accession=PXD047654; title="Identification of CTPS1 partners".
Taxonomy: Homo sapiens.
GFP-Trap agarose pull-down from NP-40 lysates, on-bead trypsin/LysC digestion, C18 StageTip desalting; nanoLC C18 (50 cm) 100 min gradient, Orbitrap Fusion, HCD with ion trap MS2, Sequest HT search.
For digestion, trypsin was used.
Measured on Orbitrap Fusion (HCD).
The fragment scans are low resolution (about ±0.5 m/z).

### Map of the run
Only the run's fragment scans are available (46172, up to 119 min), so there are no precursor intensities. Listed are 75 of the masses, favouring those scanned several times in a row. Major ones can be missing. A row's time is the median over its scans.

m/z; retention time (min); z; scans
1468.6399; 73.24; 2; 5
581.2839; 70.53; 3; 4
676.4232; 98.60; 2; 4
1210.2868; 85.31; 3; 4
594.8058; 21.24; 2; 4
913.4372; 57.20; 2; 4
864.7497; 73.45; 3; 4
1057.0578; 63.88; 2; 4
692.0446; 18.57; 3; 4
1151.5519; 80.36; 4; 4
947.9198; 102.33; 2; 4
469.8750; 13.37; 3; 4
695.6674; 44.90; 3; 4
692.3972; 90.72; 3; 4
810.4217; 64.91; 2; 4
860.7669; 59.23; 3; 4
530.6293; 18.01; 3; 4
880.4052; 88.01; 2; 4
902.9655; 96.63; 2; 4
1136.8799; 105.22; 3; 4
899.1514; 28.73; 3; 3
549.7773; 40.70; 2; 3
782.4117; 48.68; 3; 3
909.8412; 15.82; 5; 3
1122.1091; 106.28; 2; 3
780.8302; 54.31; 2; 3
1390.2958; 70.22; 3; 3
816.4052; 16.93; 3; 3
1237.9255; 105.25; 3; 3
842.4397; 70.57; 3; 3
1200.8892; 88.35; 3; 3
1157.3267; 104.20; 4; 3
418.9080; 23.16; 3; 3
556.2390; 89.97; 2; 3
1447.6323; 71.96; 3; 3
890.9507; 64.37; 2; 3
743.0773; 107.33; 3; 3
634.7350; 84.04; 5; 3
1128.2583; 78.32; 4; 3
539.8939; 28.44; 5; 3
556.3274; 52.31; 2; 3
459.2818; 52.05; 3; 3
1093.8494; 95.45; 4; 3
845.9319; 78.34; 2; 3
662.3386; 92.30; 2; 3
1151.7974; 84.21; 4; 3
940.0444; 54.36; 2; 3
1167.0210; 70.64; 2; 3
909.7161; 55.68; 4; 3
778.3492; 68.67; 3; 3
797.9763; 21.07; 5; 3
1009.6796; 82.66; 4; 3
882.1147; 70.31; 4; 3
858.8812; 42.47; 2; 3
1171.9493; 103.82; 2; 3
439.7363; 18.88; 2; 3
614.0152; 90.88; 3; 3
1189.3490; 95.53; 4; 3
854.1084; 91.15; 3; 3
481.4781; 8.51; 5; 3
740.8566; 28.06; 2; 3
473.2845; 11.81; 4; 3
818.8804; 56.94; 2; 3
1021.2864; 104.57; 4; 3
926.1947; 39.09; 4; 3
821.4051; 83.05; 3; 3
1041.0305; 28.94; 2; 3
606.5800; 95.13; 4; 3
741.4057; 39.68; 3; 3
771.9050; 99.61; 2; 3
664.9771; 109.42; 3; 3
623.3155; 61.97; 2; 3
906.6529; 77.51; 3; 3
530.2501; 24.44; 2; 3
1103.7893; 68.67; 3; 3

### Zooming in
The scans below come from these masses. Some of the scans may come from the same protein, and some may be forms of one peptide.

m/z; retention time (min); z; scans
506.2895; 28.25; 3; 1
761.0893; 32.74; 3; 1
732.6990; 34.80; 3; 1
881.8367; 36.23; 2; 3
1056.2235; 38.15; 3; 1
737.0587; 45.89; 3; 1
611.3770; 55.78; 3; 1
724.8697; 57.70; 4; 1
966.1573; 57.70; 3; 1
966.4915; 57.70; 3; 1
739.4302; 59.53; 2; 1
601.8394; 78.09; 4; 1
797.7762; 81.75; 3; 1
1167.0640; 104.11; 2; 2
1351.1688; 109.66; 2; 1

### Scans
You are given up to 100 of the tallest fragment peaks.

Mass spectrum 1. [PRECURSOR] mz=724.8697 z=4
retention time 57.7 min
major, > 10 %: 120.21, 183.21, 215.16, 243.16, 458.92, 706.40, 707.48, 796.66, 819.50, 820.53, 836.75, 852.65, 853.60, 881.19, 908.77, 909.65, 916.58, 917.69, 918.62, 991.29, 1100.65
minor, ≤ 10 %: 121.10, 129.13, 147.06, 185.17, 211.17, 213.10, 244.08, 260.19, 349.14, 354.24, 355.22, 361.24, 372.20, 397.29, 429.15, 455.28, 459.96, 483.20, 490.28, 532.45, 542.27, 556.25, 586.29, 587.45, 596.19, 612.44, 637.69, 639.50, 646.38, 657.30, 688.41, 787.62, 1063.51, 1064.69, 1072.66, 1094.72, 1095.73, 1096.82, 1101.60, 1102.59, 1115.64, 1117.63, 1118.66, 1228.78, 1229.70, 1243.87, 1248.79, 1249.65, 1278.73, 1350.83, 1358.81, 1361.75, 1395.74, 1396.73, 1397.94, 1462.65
Leading candidate: LEETLTREQKEGAFSNFPISEETIK, secure
Peaks accounted for:
b16++: 917.69
y8: 916.58
y8++: 458.92
y6: 706.40
y7: 819.50
y6 isotope: 707.48
immonium F: 120.21
a2: 215.16
y7 isotope: 820.53
b2: 243.16
b16-H2O++: 908.77
b17++: 991.29
b9: 1100.65
y1-H2O: 129.13
y9++: 532.45
b9 isotope: 1101.60
y3: 361.24
y6-H2O: 688.41
y9: 1063.51
y1: 147.06
y4: 490.28
b4-H2O: 455.28
b3: 372.20
y2: 260.19
b10: 1228.78
b5: 586.29
b10 isotope: 1229.70

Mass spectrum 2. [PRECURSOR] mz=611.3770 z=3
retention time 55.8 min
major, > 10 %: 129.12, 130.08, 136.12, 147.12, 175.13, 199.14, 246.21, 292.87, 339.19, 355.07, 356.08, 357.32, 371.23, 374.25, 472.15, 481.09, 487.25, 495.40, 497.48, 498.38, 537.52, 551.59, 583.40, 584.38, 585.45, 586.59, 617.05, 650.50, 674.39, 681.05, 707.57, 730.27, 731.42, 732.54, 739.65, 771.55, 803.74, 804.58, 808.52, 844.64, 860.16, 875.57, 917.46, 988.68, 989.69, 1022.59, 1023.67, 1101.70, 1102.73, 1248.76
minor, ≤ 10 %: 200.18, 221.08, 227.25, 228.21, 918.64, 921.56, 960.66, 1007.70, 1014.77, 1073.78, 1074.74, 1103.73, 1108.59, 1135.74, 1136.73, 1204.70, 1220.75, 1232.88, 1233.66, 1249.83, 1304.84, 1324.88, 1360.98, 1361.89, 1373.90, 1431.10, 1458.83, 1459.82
Leading candidate: LLKGRGVTYLFPIQVK, secure
Peaks accounted for:
y5: 584.38
y14++: 803.74
y1-H2O: 129.12
y3-H2O: 356.08
y6: 731.42
b3: 355.07
a2: 199.14
y5 isotope: 585.45
y15++: 860.16
b10++: 551.59
immonium Y: 136.12
y13++: 739.65
y6 isotope: 732.54
y7: 844.64
b9: 988.68
y5++: 292.87
b10: 1101.70
y1: 147.12
y4: 487.25
y3: 374.25
b9 isotope: 989.69
b10 isotope: 1102.73
y2: 246.21
b11: 1248.76
b2: 227.25
b11 isotope: 1249.83
y8: 1007.70
y9: 1108.59
b13: 1458.83

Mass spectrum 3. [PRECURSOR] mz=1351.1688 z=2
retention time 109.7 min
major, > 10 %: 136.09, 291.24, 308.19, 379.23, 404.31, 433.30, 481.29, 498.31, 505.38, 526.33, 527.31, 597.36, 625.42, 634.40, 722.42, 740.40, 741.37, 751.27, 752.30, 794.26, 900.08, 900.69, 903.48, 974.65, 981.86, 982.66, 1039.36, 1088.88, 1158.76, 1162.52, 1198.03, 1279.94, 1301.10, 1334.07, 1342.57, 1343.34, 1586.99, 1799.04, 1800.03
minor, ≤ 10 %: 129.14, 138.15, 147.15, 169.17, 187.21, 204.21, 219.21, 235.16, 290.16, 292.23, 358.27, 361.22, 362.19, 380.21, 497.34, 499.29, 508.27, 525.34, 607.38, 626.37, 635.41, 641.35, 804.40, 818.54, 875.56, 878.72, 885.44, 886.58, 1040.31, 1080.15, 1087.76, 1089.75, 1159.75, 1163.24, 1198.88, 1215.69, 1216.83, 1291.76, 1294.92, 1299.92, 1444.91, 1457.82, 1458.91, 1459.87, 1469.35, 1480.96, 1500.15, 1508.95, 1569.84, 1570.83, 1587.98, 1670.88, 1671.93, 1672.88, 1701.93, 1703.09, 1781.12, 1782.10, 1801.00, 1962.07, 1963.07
Leading candidate: SGYAFVDYPDQNWAIRAIETLSGK, secure
Peaks accounted for:
y17++: 981.86
b5: 526.33
b4: 379.23
b3: 308.19
y16 isotope: 1800.03
a5: 498.31
y18++: 1039.36
y19++: 1088.88
y16: 1799.04
b6: 625.42
b7: 740.40
y3: 291.24
immonium Y: 136.09
y9: 974.65
y5: 505.38
y6: 634.40
precursor-H2O++: 1342.57
b8: 903.48
y16++: 900.08
y14: 1586.99
y11: 1158.76
b7-H2O: 722.42
b7 isotope: 741.37
a6: 597.36
y4: 404.31
y14++: 794.26
b5 isotope: 527.31
b5-H2O: 508.27
y10: 1087.76
y14 isotope: 1587.98
b4-H2O: 361.22
y11 isotope: 1159.75
y1-H2O: 129.14
b6 isotope: 626.37
y13: 1458.91
y2: 204.21
b4 isotope: 380.21
a8: 875.56
b8-H2O: 885.44
y8: 818.54
b6-H2O: 607.38
y6 isotope: 635.41
a11: 1215.69
y13 isotope: 1459.87
b3-H2O: 290.16
y14-NH3: 1569.84
y2-NH3: 187.21
y17: 1962.07
y14-NH3 isotope: 1570.83
y1: 147.15
y16-NH3: 1782.10
y15: 1701.93
y16-H2O: 1781.12
y15 isotope: 1703.09

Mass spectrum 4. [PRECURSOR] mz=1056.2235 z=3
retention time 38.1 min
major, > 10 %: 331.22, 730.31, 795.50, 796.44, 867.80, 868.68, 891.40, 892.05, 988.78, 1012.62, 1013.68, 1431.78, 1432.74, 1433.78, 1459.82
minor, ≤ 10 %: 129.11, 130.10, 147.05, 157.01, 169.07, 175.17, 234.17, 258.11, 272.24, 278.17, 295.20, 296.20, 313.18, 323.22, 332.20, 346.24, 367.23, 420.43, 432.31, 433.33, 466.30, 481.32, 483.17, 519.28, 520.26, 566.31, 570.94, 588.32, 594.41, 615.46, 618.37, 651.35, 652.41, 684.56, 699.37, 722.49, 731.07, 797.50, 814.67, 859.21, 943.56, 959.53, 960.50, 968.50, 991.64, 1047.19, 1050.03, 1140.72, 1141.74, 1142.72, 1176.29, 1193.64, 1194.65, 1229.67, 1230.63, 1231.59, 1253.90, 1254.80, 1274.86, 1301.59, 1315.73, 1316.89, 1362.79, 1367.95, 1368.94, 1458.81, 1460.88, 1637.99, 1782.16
Leading candidate: TTPASGERGIASTSDPPTANIKPTPVVSTPSK with an M+2 precursor, probable
Peaks accounted for:
y17++: 867.80
b15: 1431.78
b15 isotope: 1432.74
y10: 1012.62
y10 isotope: 1013.68
y3: 331.22
precursor-H2O+++: 1050.03
y8: 814.67
y11: 1140.72
b13: 1229.67
b13++: 615.46
y1-H2O: 129.11
y11 isotope: 1141.74
y5: 519.28
y11++: 570.94
y19++: 968.50
b13 isotope: 1230.63
y19-H2O++: 959.53
y6: 618.37
y13 isotope: 1368.94
y13: 1367.95
y13++: 684.56
b24++: 1176.29
y4: 432.31
y7-H2O: 699.37
a2: 175.17
y1: 147.05
a3: 272.24
y2: 234.17
y5 isotope: 520.26

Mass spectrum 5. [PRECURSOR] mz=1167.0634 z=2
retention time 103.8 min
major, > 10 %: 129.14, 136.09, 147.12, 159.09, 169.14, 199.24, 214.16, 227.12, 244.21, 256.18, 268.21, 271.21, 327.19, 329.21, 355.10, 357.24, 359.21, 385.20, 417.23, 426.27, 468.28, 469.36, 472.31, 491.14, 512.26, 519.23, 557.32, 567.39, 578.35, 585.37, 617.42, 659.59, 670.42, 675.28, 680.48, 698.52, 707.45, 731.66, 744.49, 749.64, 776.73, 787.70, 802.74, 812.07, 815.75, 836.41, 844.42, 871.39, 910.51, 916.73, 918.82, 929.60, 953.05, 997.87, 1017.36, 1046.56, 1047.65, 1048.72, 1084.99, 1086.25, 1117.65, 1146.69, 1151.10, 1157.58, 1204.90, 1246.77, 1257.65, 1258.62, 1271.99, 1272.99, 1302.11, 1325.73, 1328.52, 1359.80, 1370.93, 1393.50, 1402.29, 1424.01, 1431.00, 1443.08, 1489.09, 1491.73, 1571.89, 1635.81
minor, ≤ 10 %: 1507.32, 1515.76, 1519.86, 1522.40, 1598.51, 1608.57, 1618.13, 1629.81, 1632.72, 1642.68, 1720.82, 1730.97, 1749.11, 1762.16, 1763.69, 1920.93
Leading candidate: LLWGDIM(ox)ELEAPLEESESQK, secure
Peaks accounted for:
y9: 1046.56
y10: 1117.65
y11: 1246.77
y9 isotope: 1047.65
precursor-H2O++: 1157.58
y1-H2O: 129.14
b5-H2O: 567.39
y6: 707.45
immonium W: 159.09
b5: 585.37
y5: 578.35
b2: 227.12
y7: 836.41
y12: 1359.80
a2: 199.24
b6-H2O or y12++: 680.48
a3: 385.20
a5: 557.32
b6: 698.52
a6: 670.42
y1: 147.12
y4: 491.14
y14: 1635.81
y17: 1920.93
y15: 1749.11
y15-H2O: 1730.97

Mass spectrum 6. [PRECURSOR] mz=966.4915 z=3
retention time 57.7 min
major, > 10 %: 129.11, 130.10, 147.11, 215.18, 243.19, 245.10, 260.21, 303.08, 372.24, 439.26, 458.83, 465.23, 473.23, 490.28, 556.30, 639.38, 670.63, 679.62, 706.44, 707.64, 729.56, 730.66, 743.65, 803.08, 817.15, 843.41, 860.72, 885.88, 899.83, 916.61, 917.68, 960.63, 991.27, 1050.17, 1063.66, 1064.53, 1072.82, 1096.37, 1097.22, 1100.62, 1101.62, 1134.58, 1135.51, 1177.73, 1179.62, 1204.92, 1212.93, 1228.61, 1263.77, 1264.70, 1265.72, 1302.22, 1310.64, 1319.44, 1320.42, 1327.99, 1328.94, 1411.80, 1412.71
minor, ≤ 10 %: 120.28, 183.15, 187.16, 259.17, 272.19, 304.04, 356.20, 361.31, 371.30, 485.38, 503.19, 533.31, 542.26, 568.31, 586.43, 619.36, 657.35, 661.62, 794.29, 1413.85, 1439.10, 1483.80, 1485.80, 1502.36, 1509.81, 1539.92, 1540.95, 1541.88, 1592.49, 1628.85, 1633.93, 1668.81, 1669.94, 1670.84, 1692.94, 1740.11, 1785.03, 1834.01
Leading candidate: LEETLTREQKEGAFSNFPISEETIK with an M+1 precursor, secure
Peaks accounted for:
y8: 916.61
precursor-H2O+++: 960.63
b9: 1100.62
y11: 1264.70
b17++: 991.27
b2: 243.19
y9: 1063.66
a2: 215.18
y11 isotope: 1265.72
b9 isotope: 1101.62
y6: 706.44
y10: 1177.73
y23+++: 885.88
b19++: 1096.37
y23++: 1327.99
b14++: 817.15
y9 isotope: 1064.53
b23++: 1319.44
y1: 147.11
b13++: 743.65
y1-H2O: 129.11
b15++: 860.72
y21++: 1212.93
y8++: 458.83
b3: 372.24
b10: 1228.61
b7: 843.41
y12: 1411.80
b4: 473.23
y2: 260.21
y4: 490.28
y5: 619.36
y3: 361.31
b5: 586.43
immonium F: 120.28
y14: 1539.92
b13: 1485.80
y15 isotope: 1669.94
y15: 1668.81
b16: 1834.01

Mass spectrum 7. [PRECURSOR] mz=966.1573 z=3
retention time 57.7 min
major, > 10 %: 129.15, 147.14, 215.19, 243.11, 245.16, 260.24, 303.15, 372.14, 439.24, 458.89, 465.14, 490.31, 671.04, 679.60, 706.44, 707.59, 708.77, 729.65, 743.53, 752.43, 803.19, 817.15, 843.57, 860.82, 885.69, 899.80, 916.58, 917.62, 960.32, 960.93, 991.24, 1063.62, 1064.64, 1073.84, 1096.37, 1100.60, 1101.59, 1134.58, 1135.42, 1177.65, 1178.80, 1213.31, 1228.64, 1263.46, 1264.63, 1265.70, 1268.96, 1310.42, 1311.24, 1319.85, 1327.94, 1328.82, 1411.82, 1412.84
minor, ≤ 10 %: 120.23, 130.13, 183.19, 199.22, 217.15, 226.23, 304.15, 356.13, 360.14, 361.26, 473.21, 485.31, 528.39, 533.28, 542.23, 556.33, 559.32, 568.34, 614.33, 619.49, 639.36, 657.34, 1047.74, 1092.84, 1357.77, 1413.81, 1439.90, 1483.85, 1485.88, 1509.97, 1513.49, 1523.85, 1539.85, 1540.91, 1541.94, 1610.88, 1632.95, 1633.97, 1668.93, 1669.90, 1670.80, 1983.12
The same neutral mass as scan 1, at another charge and at about the same time. Shared peaks include scan 1's y1, y2, y3, y4, y6, y8, y8++ and y9.
Leading candidate: LEETLTREQKEGAFSNFPISEETIK, secure
Peaks accounted for:
y8: 916.58
b17++: 991.24
precursor-H2O+++: 960.32
y11: 1264.63
b9: 1100.60
b2: 243.11
a2: 215.19
y9: 1063.62
y6: 706.44
b9 isotope: 1101.59
y11 isotope: 1265.70
y10: 1177.65
y23++: 1327.94
b14++: 817.15
b19++: 1096.37
y9 isotope: 1064.64
y12: 1411.82
y1: 147.14
y1-H2O: 129.15
b22++: 1268.96
b15++: 860.82
y12 isotope: 1412.84
b13++: 743.53
y23+++: 885.69
b10: 1228.64
y8++: 458.89
b7: 843.57
y22++: 1263.46
y4: 490.31
b3: 372.14
y2: 260.24
b11: 1357.77
y3: 361.26
y14: 1539.85
y5: 619.49
b5-H2O: 568.34
y14 isotope: 1540.91
immonium F: 120.23
b13: 1485.88
y15: 1668.93
y15 isotope: 1669.90
b14: 1632.95
b14 isotope: 1633.97

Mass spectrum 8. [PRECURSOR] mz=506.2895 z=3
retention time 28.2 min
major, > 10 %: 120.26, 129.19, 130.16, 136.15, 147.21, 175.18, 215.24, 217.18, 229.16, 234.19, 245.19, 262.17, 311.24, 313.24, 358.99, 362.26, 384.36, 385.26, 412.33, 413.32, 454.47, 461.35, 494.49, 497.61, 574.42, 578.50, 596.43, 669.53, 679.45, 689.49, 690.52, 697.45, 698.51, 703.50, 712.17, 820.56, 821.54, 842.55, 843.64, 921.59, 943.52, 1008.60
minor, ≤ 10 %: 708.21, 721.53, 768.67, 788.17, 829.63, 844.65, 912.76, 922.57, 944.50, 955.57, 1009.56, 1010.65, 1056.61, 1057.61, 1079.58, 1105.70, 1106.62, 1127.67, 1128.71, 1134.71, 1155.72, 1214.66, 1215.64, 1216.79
Leading candidate: RVGVPSTMDLVKSK, secure
Peaks accounted for:
b4: 412.33
y6: 689.49
a1 or y1-H2O: 129.19
b7: 697.45
y4: 461.35
b11++: 578.50
a4: 384.36
b6: 596.43
y7: 820.56
y5: 574.42
y3: 362.26
y6 isotope: 690.52
b4 isotope: 413.32
y2-NH3: 217.18
b7-H2O: 679.45
y2: 234.19
b9: 943.52
b7 isotope: 698.51
y1: 147.21
b3: 313.24
y13+++: 454.47
y7 isotope: 821.54
y9: 1008.60
y8: 921.59
b9 isotope: 944.50
y8 isotope: 922.57
y9 isotope: 1009.56
b11: 1155.72
b10: 1056.61
y10: 1105.70

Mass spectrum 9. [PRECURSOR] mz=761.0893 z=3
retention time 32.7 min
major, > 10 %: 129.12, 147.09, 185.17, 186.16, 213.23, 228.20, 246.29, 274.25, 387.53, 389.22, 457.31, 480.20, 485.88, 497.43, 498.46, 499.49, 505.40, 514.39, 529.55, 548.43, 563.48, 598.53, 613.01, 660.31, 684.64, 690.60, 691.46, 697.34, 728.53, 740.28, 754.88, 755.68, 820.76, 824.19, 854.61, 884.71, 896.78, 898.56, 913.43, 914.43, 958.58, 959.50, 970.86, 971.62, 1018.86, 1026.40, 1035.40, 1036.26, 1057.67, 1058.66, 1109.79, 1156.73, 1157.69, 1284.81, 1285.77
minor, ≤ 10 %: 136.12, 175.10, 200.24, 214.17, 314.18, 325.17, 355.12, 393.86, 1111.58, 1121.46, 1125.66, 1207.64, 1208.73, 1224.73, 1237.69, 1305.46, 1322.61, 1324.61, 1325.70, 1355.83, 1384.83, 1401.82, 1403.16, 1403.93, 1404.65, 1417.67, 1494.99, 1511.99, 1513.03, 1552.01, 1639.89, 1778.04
Leading candidate: VLEDGKQQVQVVGLQEREVK, secure
Peaks accounted for:
y18++: 1035.40
y19+++: 728.53
y8: 958.58
a2: 185.17
y16++: 913.43
y17++: 970.86
y9: 1057.67
b2: 213.23
b10++: 563.48
y1-H2O: 129.12
y9 isotope: 1058.66
b18++: 1018.86
y9++: 529.55
y5: 660.31
y10: 1156.73
b11++: 613.01
y8++: 480.20
b8: 898.56
b9++: 499.49
y14++: 820.76
y15++: 884.71
y11: 1284.81
y2: 246.29
b5 or y4-NH3: 514.39
y1: 147.09
y11 isotope: 1285.77
y2-H2O: 228.20
b4: 457.31
b10: 1125.66
a3: 314.18
b11-NH3: 1207.64
b11: 1224.73
b11-NH3 isotope: 1208.73
y13: 1511.99
y14: 1639.89
y13 isotope: 1513.03
y13-NH3: 1494.99

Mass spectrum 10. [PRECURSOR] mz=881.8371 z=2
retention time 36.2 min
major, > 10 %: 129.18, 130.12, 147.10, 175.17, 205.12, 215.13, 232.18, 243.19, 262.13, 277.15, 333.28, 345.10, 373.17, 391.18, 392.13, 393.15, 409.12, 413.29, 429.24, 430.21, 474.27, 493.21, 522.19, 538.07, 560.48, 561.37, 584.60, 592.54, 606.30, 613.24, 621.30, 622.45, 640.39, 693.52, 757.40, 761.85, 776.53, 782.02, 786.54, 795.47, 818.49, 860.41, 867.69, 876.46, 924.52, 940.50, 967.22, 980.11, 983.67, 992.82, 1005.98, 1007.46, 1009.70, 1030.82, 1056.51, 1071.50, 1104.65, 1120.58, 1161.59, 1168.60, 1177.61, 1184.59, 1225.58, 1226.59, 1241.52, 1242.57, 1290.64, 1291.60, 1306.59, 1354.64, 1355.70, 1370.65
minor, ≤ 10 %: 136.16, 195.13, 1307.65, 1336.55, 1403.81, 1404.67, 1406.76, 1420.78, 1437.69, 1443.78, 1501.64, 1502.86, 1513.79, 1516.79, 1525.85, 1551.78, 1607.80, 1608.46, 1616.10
Leading candidate: unidentified

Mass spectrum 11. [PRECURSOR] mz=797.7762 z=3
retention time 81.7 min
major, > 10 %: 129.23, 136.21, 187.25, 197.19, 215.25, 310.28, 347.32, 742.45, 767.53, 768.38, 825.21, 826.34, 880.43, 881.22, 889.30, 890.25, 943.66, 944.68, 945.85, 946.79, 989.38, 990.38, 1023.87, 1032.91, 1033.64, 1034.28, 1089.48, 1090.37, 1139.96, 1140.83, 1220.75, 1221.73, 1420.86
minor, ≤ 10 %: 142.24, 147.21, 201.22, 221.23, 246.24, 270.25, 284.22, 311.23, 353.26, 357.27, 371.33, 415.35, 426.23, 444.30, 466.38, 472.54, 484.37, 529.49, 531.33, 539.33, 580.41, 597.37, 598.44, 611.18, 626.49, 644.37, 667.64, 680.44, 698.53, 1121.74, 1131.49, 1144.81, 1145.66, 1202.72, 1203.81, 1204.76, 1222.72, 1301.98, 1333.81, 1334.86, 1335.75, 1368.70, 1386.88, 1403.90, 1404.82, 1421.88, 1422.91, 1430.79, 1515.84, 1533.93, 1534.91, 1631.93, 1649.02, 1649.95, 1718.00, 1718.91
Leading candidate: ITISSLQDLSIYNPERTITVK, secure
Peaks accounted for:
y18++: 1032.91
y19++: 1089.48
y17++: 989.38
a2: 187.25
y15++: 889.30
b2: 215.25
y16++: 945.85
y14++: 825.21
y20++: 1139.96
b2-H2O: 197.19
y13++: 767.53
y8: 943.66
y10: 1220.75
y1-H2O: 129.23
b3-H2O: 310.28
y3: 347.32
y10 isotope: 1221.73
y12: 1420.86
immonium Y: 136.21
y15-H2O++ or y15-NH3++: 880.43
y1: 147.21
y12 isotope: 1421.88
y10++: 611.18
b5-H2O: 484.37
y2: 246.24
y11: 1333.81
y11++: 667.64
b6-H2O: 597.37
y9++: 529.49
y8++: 472.54
y10-NH3: 1203.81
y13 isotope: 1534.91
b4: 415.35
y13: 1533.93
y14 isotope: 1649.95
y10-H2O: 1202.72
y10-NH3 isotope: 1204.76
y14: 1649.02
y12-NH3: 1403.90
y12-NH3 isotope: 1404.82

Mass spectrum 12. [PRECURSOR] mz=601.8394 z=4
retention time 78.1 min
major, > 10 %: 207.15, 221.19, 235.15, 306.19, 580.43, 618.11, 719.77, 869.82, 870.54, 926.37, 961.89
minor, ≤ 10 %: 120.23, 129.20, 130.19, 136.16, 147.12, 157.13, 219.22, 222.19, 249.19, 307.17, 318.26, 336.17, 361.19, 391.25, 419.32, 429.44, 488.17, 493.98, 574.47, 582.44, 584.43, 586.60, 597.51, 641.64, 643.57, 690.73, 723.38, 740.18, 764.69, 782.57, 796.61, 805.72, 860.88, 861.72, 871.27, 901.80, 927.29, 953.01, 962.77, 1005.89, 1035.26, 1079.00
Leading candidate: TFSFAIPLIERLQRNQETIK, secure
Peaks accounted for:
y14++: 869.82
a2: 221.19
y14+++: 580.43
y16++: 961.89
y18+++: 719.77
y7-H2O: 870.54
y5 or y15+++: 618.11
y15++: 926.37
y16+++: 641.64
y17+++: 690.73
y14-H2O++ or y14-NH3++: 860.88
b2: 249.19
immonium F: 120.23
y1-H2O: 129.20
precursor-H2O++++: 597.51
y1: 147.12
y10++: 643.57
b3: 336.17

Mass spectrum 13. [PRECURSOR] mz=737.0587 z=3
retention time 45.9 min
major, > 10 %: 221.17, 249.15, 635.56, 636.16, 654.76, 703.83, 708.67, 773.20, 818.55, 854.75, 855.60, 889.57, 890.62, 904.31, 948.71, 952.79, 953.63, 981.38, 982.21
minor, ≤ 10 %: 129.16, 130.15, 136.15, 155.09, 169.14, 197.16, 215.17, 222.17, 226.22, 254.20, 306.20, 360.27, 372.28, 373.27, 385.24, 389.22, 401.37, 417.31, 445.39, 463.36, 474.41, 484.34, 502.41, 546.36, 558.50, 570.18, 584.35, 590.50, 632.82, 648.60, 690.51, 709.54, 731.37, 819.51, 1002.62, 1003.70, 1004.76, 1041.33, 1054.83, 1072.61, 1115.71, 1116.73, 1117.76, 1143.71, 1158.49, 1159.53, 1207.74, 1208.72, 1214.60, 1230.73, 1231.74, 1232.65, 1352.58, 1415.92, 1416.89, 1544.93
Leading candidate: TFGPVYEGKDLIAQARTGTGK, secure
Peaks accounted for:
y19+++: 654.76
y19++: 981.38
y16++: 854.75
a2: 221.17
y9: 889.57
y18+++: 635.56
y15++: 773.20
y18++: 952.79
y14++: 708.67
y20+++: 703.83
y17++: 904.31
y9 isotope: 890.62
b2: 249.15
y8: 818.55
y7: 690.51
precursor-H2O+++: 731.37
y10: 1002.62
y8 isotope: 819.51
y12: 1230.73
y1-H2O: 129.16
b3: 306.20
y11: 1115.71
y11++: 558.50
immonium Y: 136.15
y12 isotope: 1231.74
y14: 1415.92
y11 isotope: 1116.73
y20++: 1054.83
b5: 502.41
b11: 1207.74
y5: 463.36
y14 isotope: 1416.89
b11 isotope: 1208.72
y15: 1544.93

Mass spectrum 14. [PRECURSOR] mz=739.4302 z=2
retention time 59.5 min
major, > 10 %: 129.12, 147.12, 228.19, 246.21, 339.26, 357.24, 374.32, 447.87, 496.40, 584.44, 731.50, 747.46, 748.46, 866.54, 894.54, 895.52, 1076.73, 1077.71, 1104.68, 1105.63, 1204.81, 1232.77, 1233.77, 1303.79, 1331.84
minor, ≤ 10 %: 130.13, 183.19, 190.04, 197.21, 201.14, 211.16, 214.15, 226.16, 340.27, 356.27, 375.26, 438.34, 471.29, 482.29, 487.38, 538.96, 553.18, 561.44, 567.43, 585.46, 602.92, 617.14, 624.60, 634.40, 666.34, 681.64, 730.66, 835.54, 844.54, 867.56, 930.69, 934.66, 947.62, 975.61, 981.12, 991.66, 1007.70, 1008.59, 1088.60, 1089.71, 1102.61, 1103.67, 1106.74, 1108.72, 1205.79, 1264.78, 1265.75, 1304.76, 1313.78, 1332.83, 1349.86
Relative to scan 2, the neutral mass is about 354.26 Da lighter. Shared peaks include scan 2's y2, y3, y4, y5, y6, y7, y8 and y9. Moved by the same mass: scan 2's b9 to 634.40 (b6 here), b10 to 747.46 (b7 here), b11 to 894.54 (b8 here), b13 to 1104.68 (b10 here).
Leading candidate: GRGVTYLFPIQVK, secure
Peaks accounted for:
b8: 894.54
y5: 584.44
b8 isotope: 895.52
b11: 1232.77
b10: 1104.68
b7: 747.46
b9++: 496.40
a8: 866.54
y2: 246.21
b10 isotope: 1105.63
y3: 374.32
y1: 147.12
b11 isotope: 1233.77
y3-NH3: 357.24
y6: 731.50
y1-H2O: 129.12
b12: 1331.84
a12: 1303.79
y2-H2O: 228.19
b7 isotope: 748.46
b8++: 447.87
b11++: 617.14
y3-H2O: 356.27
precursor-H2O++: 730.66
y5 isotope: 585.46
b6: 634.40
b12 isotope: 1332.83
y5-NH3: 567.43
y7: 844.54
y4: 487.38
b5: 471.29
y11: 1264.78
b2: 214.15
b2-NH3: 197.21
y9: 1108.72
y3 isotope: 375.26
b9: 991.66
y8: 1007.70
y11 isotope: 1265.75
y8 isotope: 1008.59
b12-H2O: 1313.78

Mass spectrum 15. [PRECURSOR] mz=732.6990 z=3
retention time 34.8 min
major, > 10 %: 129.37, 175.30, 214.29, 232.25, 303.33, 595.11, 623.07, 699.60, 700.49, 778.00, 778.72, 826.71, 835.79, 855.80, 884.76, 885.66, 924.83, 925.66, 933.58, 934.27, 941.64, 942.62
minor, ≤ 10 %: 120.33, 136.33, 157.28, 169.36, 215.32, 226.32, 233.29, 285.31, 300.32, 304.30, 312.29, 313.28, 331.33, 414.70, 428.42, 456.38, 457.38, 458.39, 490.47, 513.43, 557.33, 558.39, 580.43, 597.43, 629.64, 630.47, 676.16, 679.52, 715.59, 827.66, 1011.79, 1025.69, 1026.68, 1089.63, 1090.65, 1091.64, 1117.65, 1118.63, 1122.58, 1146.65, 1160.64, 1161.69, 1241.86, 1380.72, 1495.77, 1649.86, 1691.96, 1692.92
Leading candidate: SSGVPVDGFYTEEVRQGGRR, secure
Peaks accounted for:
y16++ or b18++: 933.58
y16+++: 623.07
b18-H2O++ or y16-H2O++: 924.83
y14++: 835.79
y1 or b2: 175.30
a4: 303.33
y13++: 778.00
b3-H2O: 214.29
b3: 232.25
y14-H2O++: 826.71
b8: 699.60
immonium Y: 136.33
immonium F: 120.33

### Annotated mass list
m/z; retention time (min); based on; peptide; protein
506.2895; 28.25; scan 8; RVGVPSTMDLVKSK; DDX50
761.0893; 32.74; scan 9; VLEDGKQQVQVVGLQEREVK; KIF2A
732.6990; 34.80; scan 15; SSGVPVDGFYTEEVRQGGRR; NTPCR
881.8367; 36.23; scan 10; no label; -
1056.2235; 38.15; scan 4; TTPASGERGIASTSDPPTANIKPTPVVSTPSK with an M+2 precursor; TPR
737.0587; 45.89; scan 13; TFGPVYEGKDLIAQARTGTGK; DDX50
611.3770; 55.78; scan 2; LLKGRGVTYLFPIQVK; DDX50
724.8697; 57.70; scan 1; LEETLTREQKEGAFSNFPISEETIK; DDX50
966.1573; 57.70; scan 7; LEETLTREQKEGAFSNFPISEETIK; DDX50
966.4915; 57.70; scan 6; LEETLTREQKEGAFSNFPISEETIK with an M+1 precursor; DDX50
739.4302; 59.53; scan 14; GRGVTYLFPIQVK; DDX50
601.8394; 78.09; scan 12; TFSFAIPLIERLQRNQETIK; DDX50
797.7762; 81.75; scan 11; ITISSLQDLSIYNPERTITVK; IGF2BP2
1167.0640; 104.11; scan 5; LLWGDIM(ox)ELEAPLEESESQK; DDX50
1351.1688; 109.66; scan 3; SGYAFVDYPDQNWAIRAIETLSGK; IGF2BP2

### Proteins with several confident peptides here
- Scans 1, 2, 5, 6, 7, 8, 12, 13 and 14: 7 peptides of ATP-dependent RNA helicase DDX50 (DDX50, Q9BQ39). These scans cover residues 5-24, 126-207 and 513-526 of its 737 residues.
- Scans 3 and 11: 2 peptides of Insulin-like growth factor 2 mRNA-binding protein 2 (IGF2BP2, Q9Y6M1). These scans cover residues 38-61 and 308-328 of its 599 residues.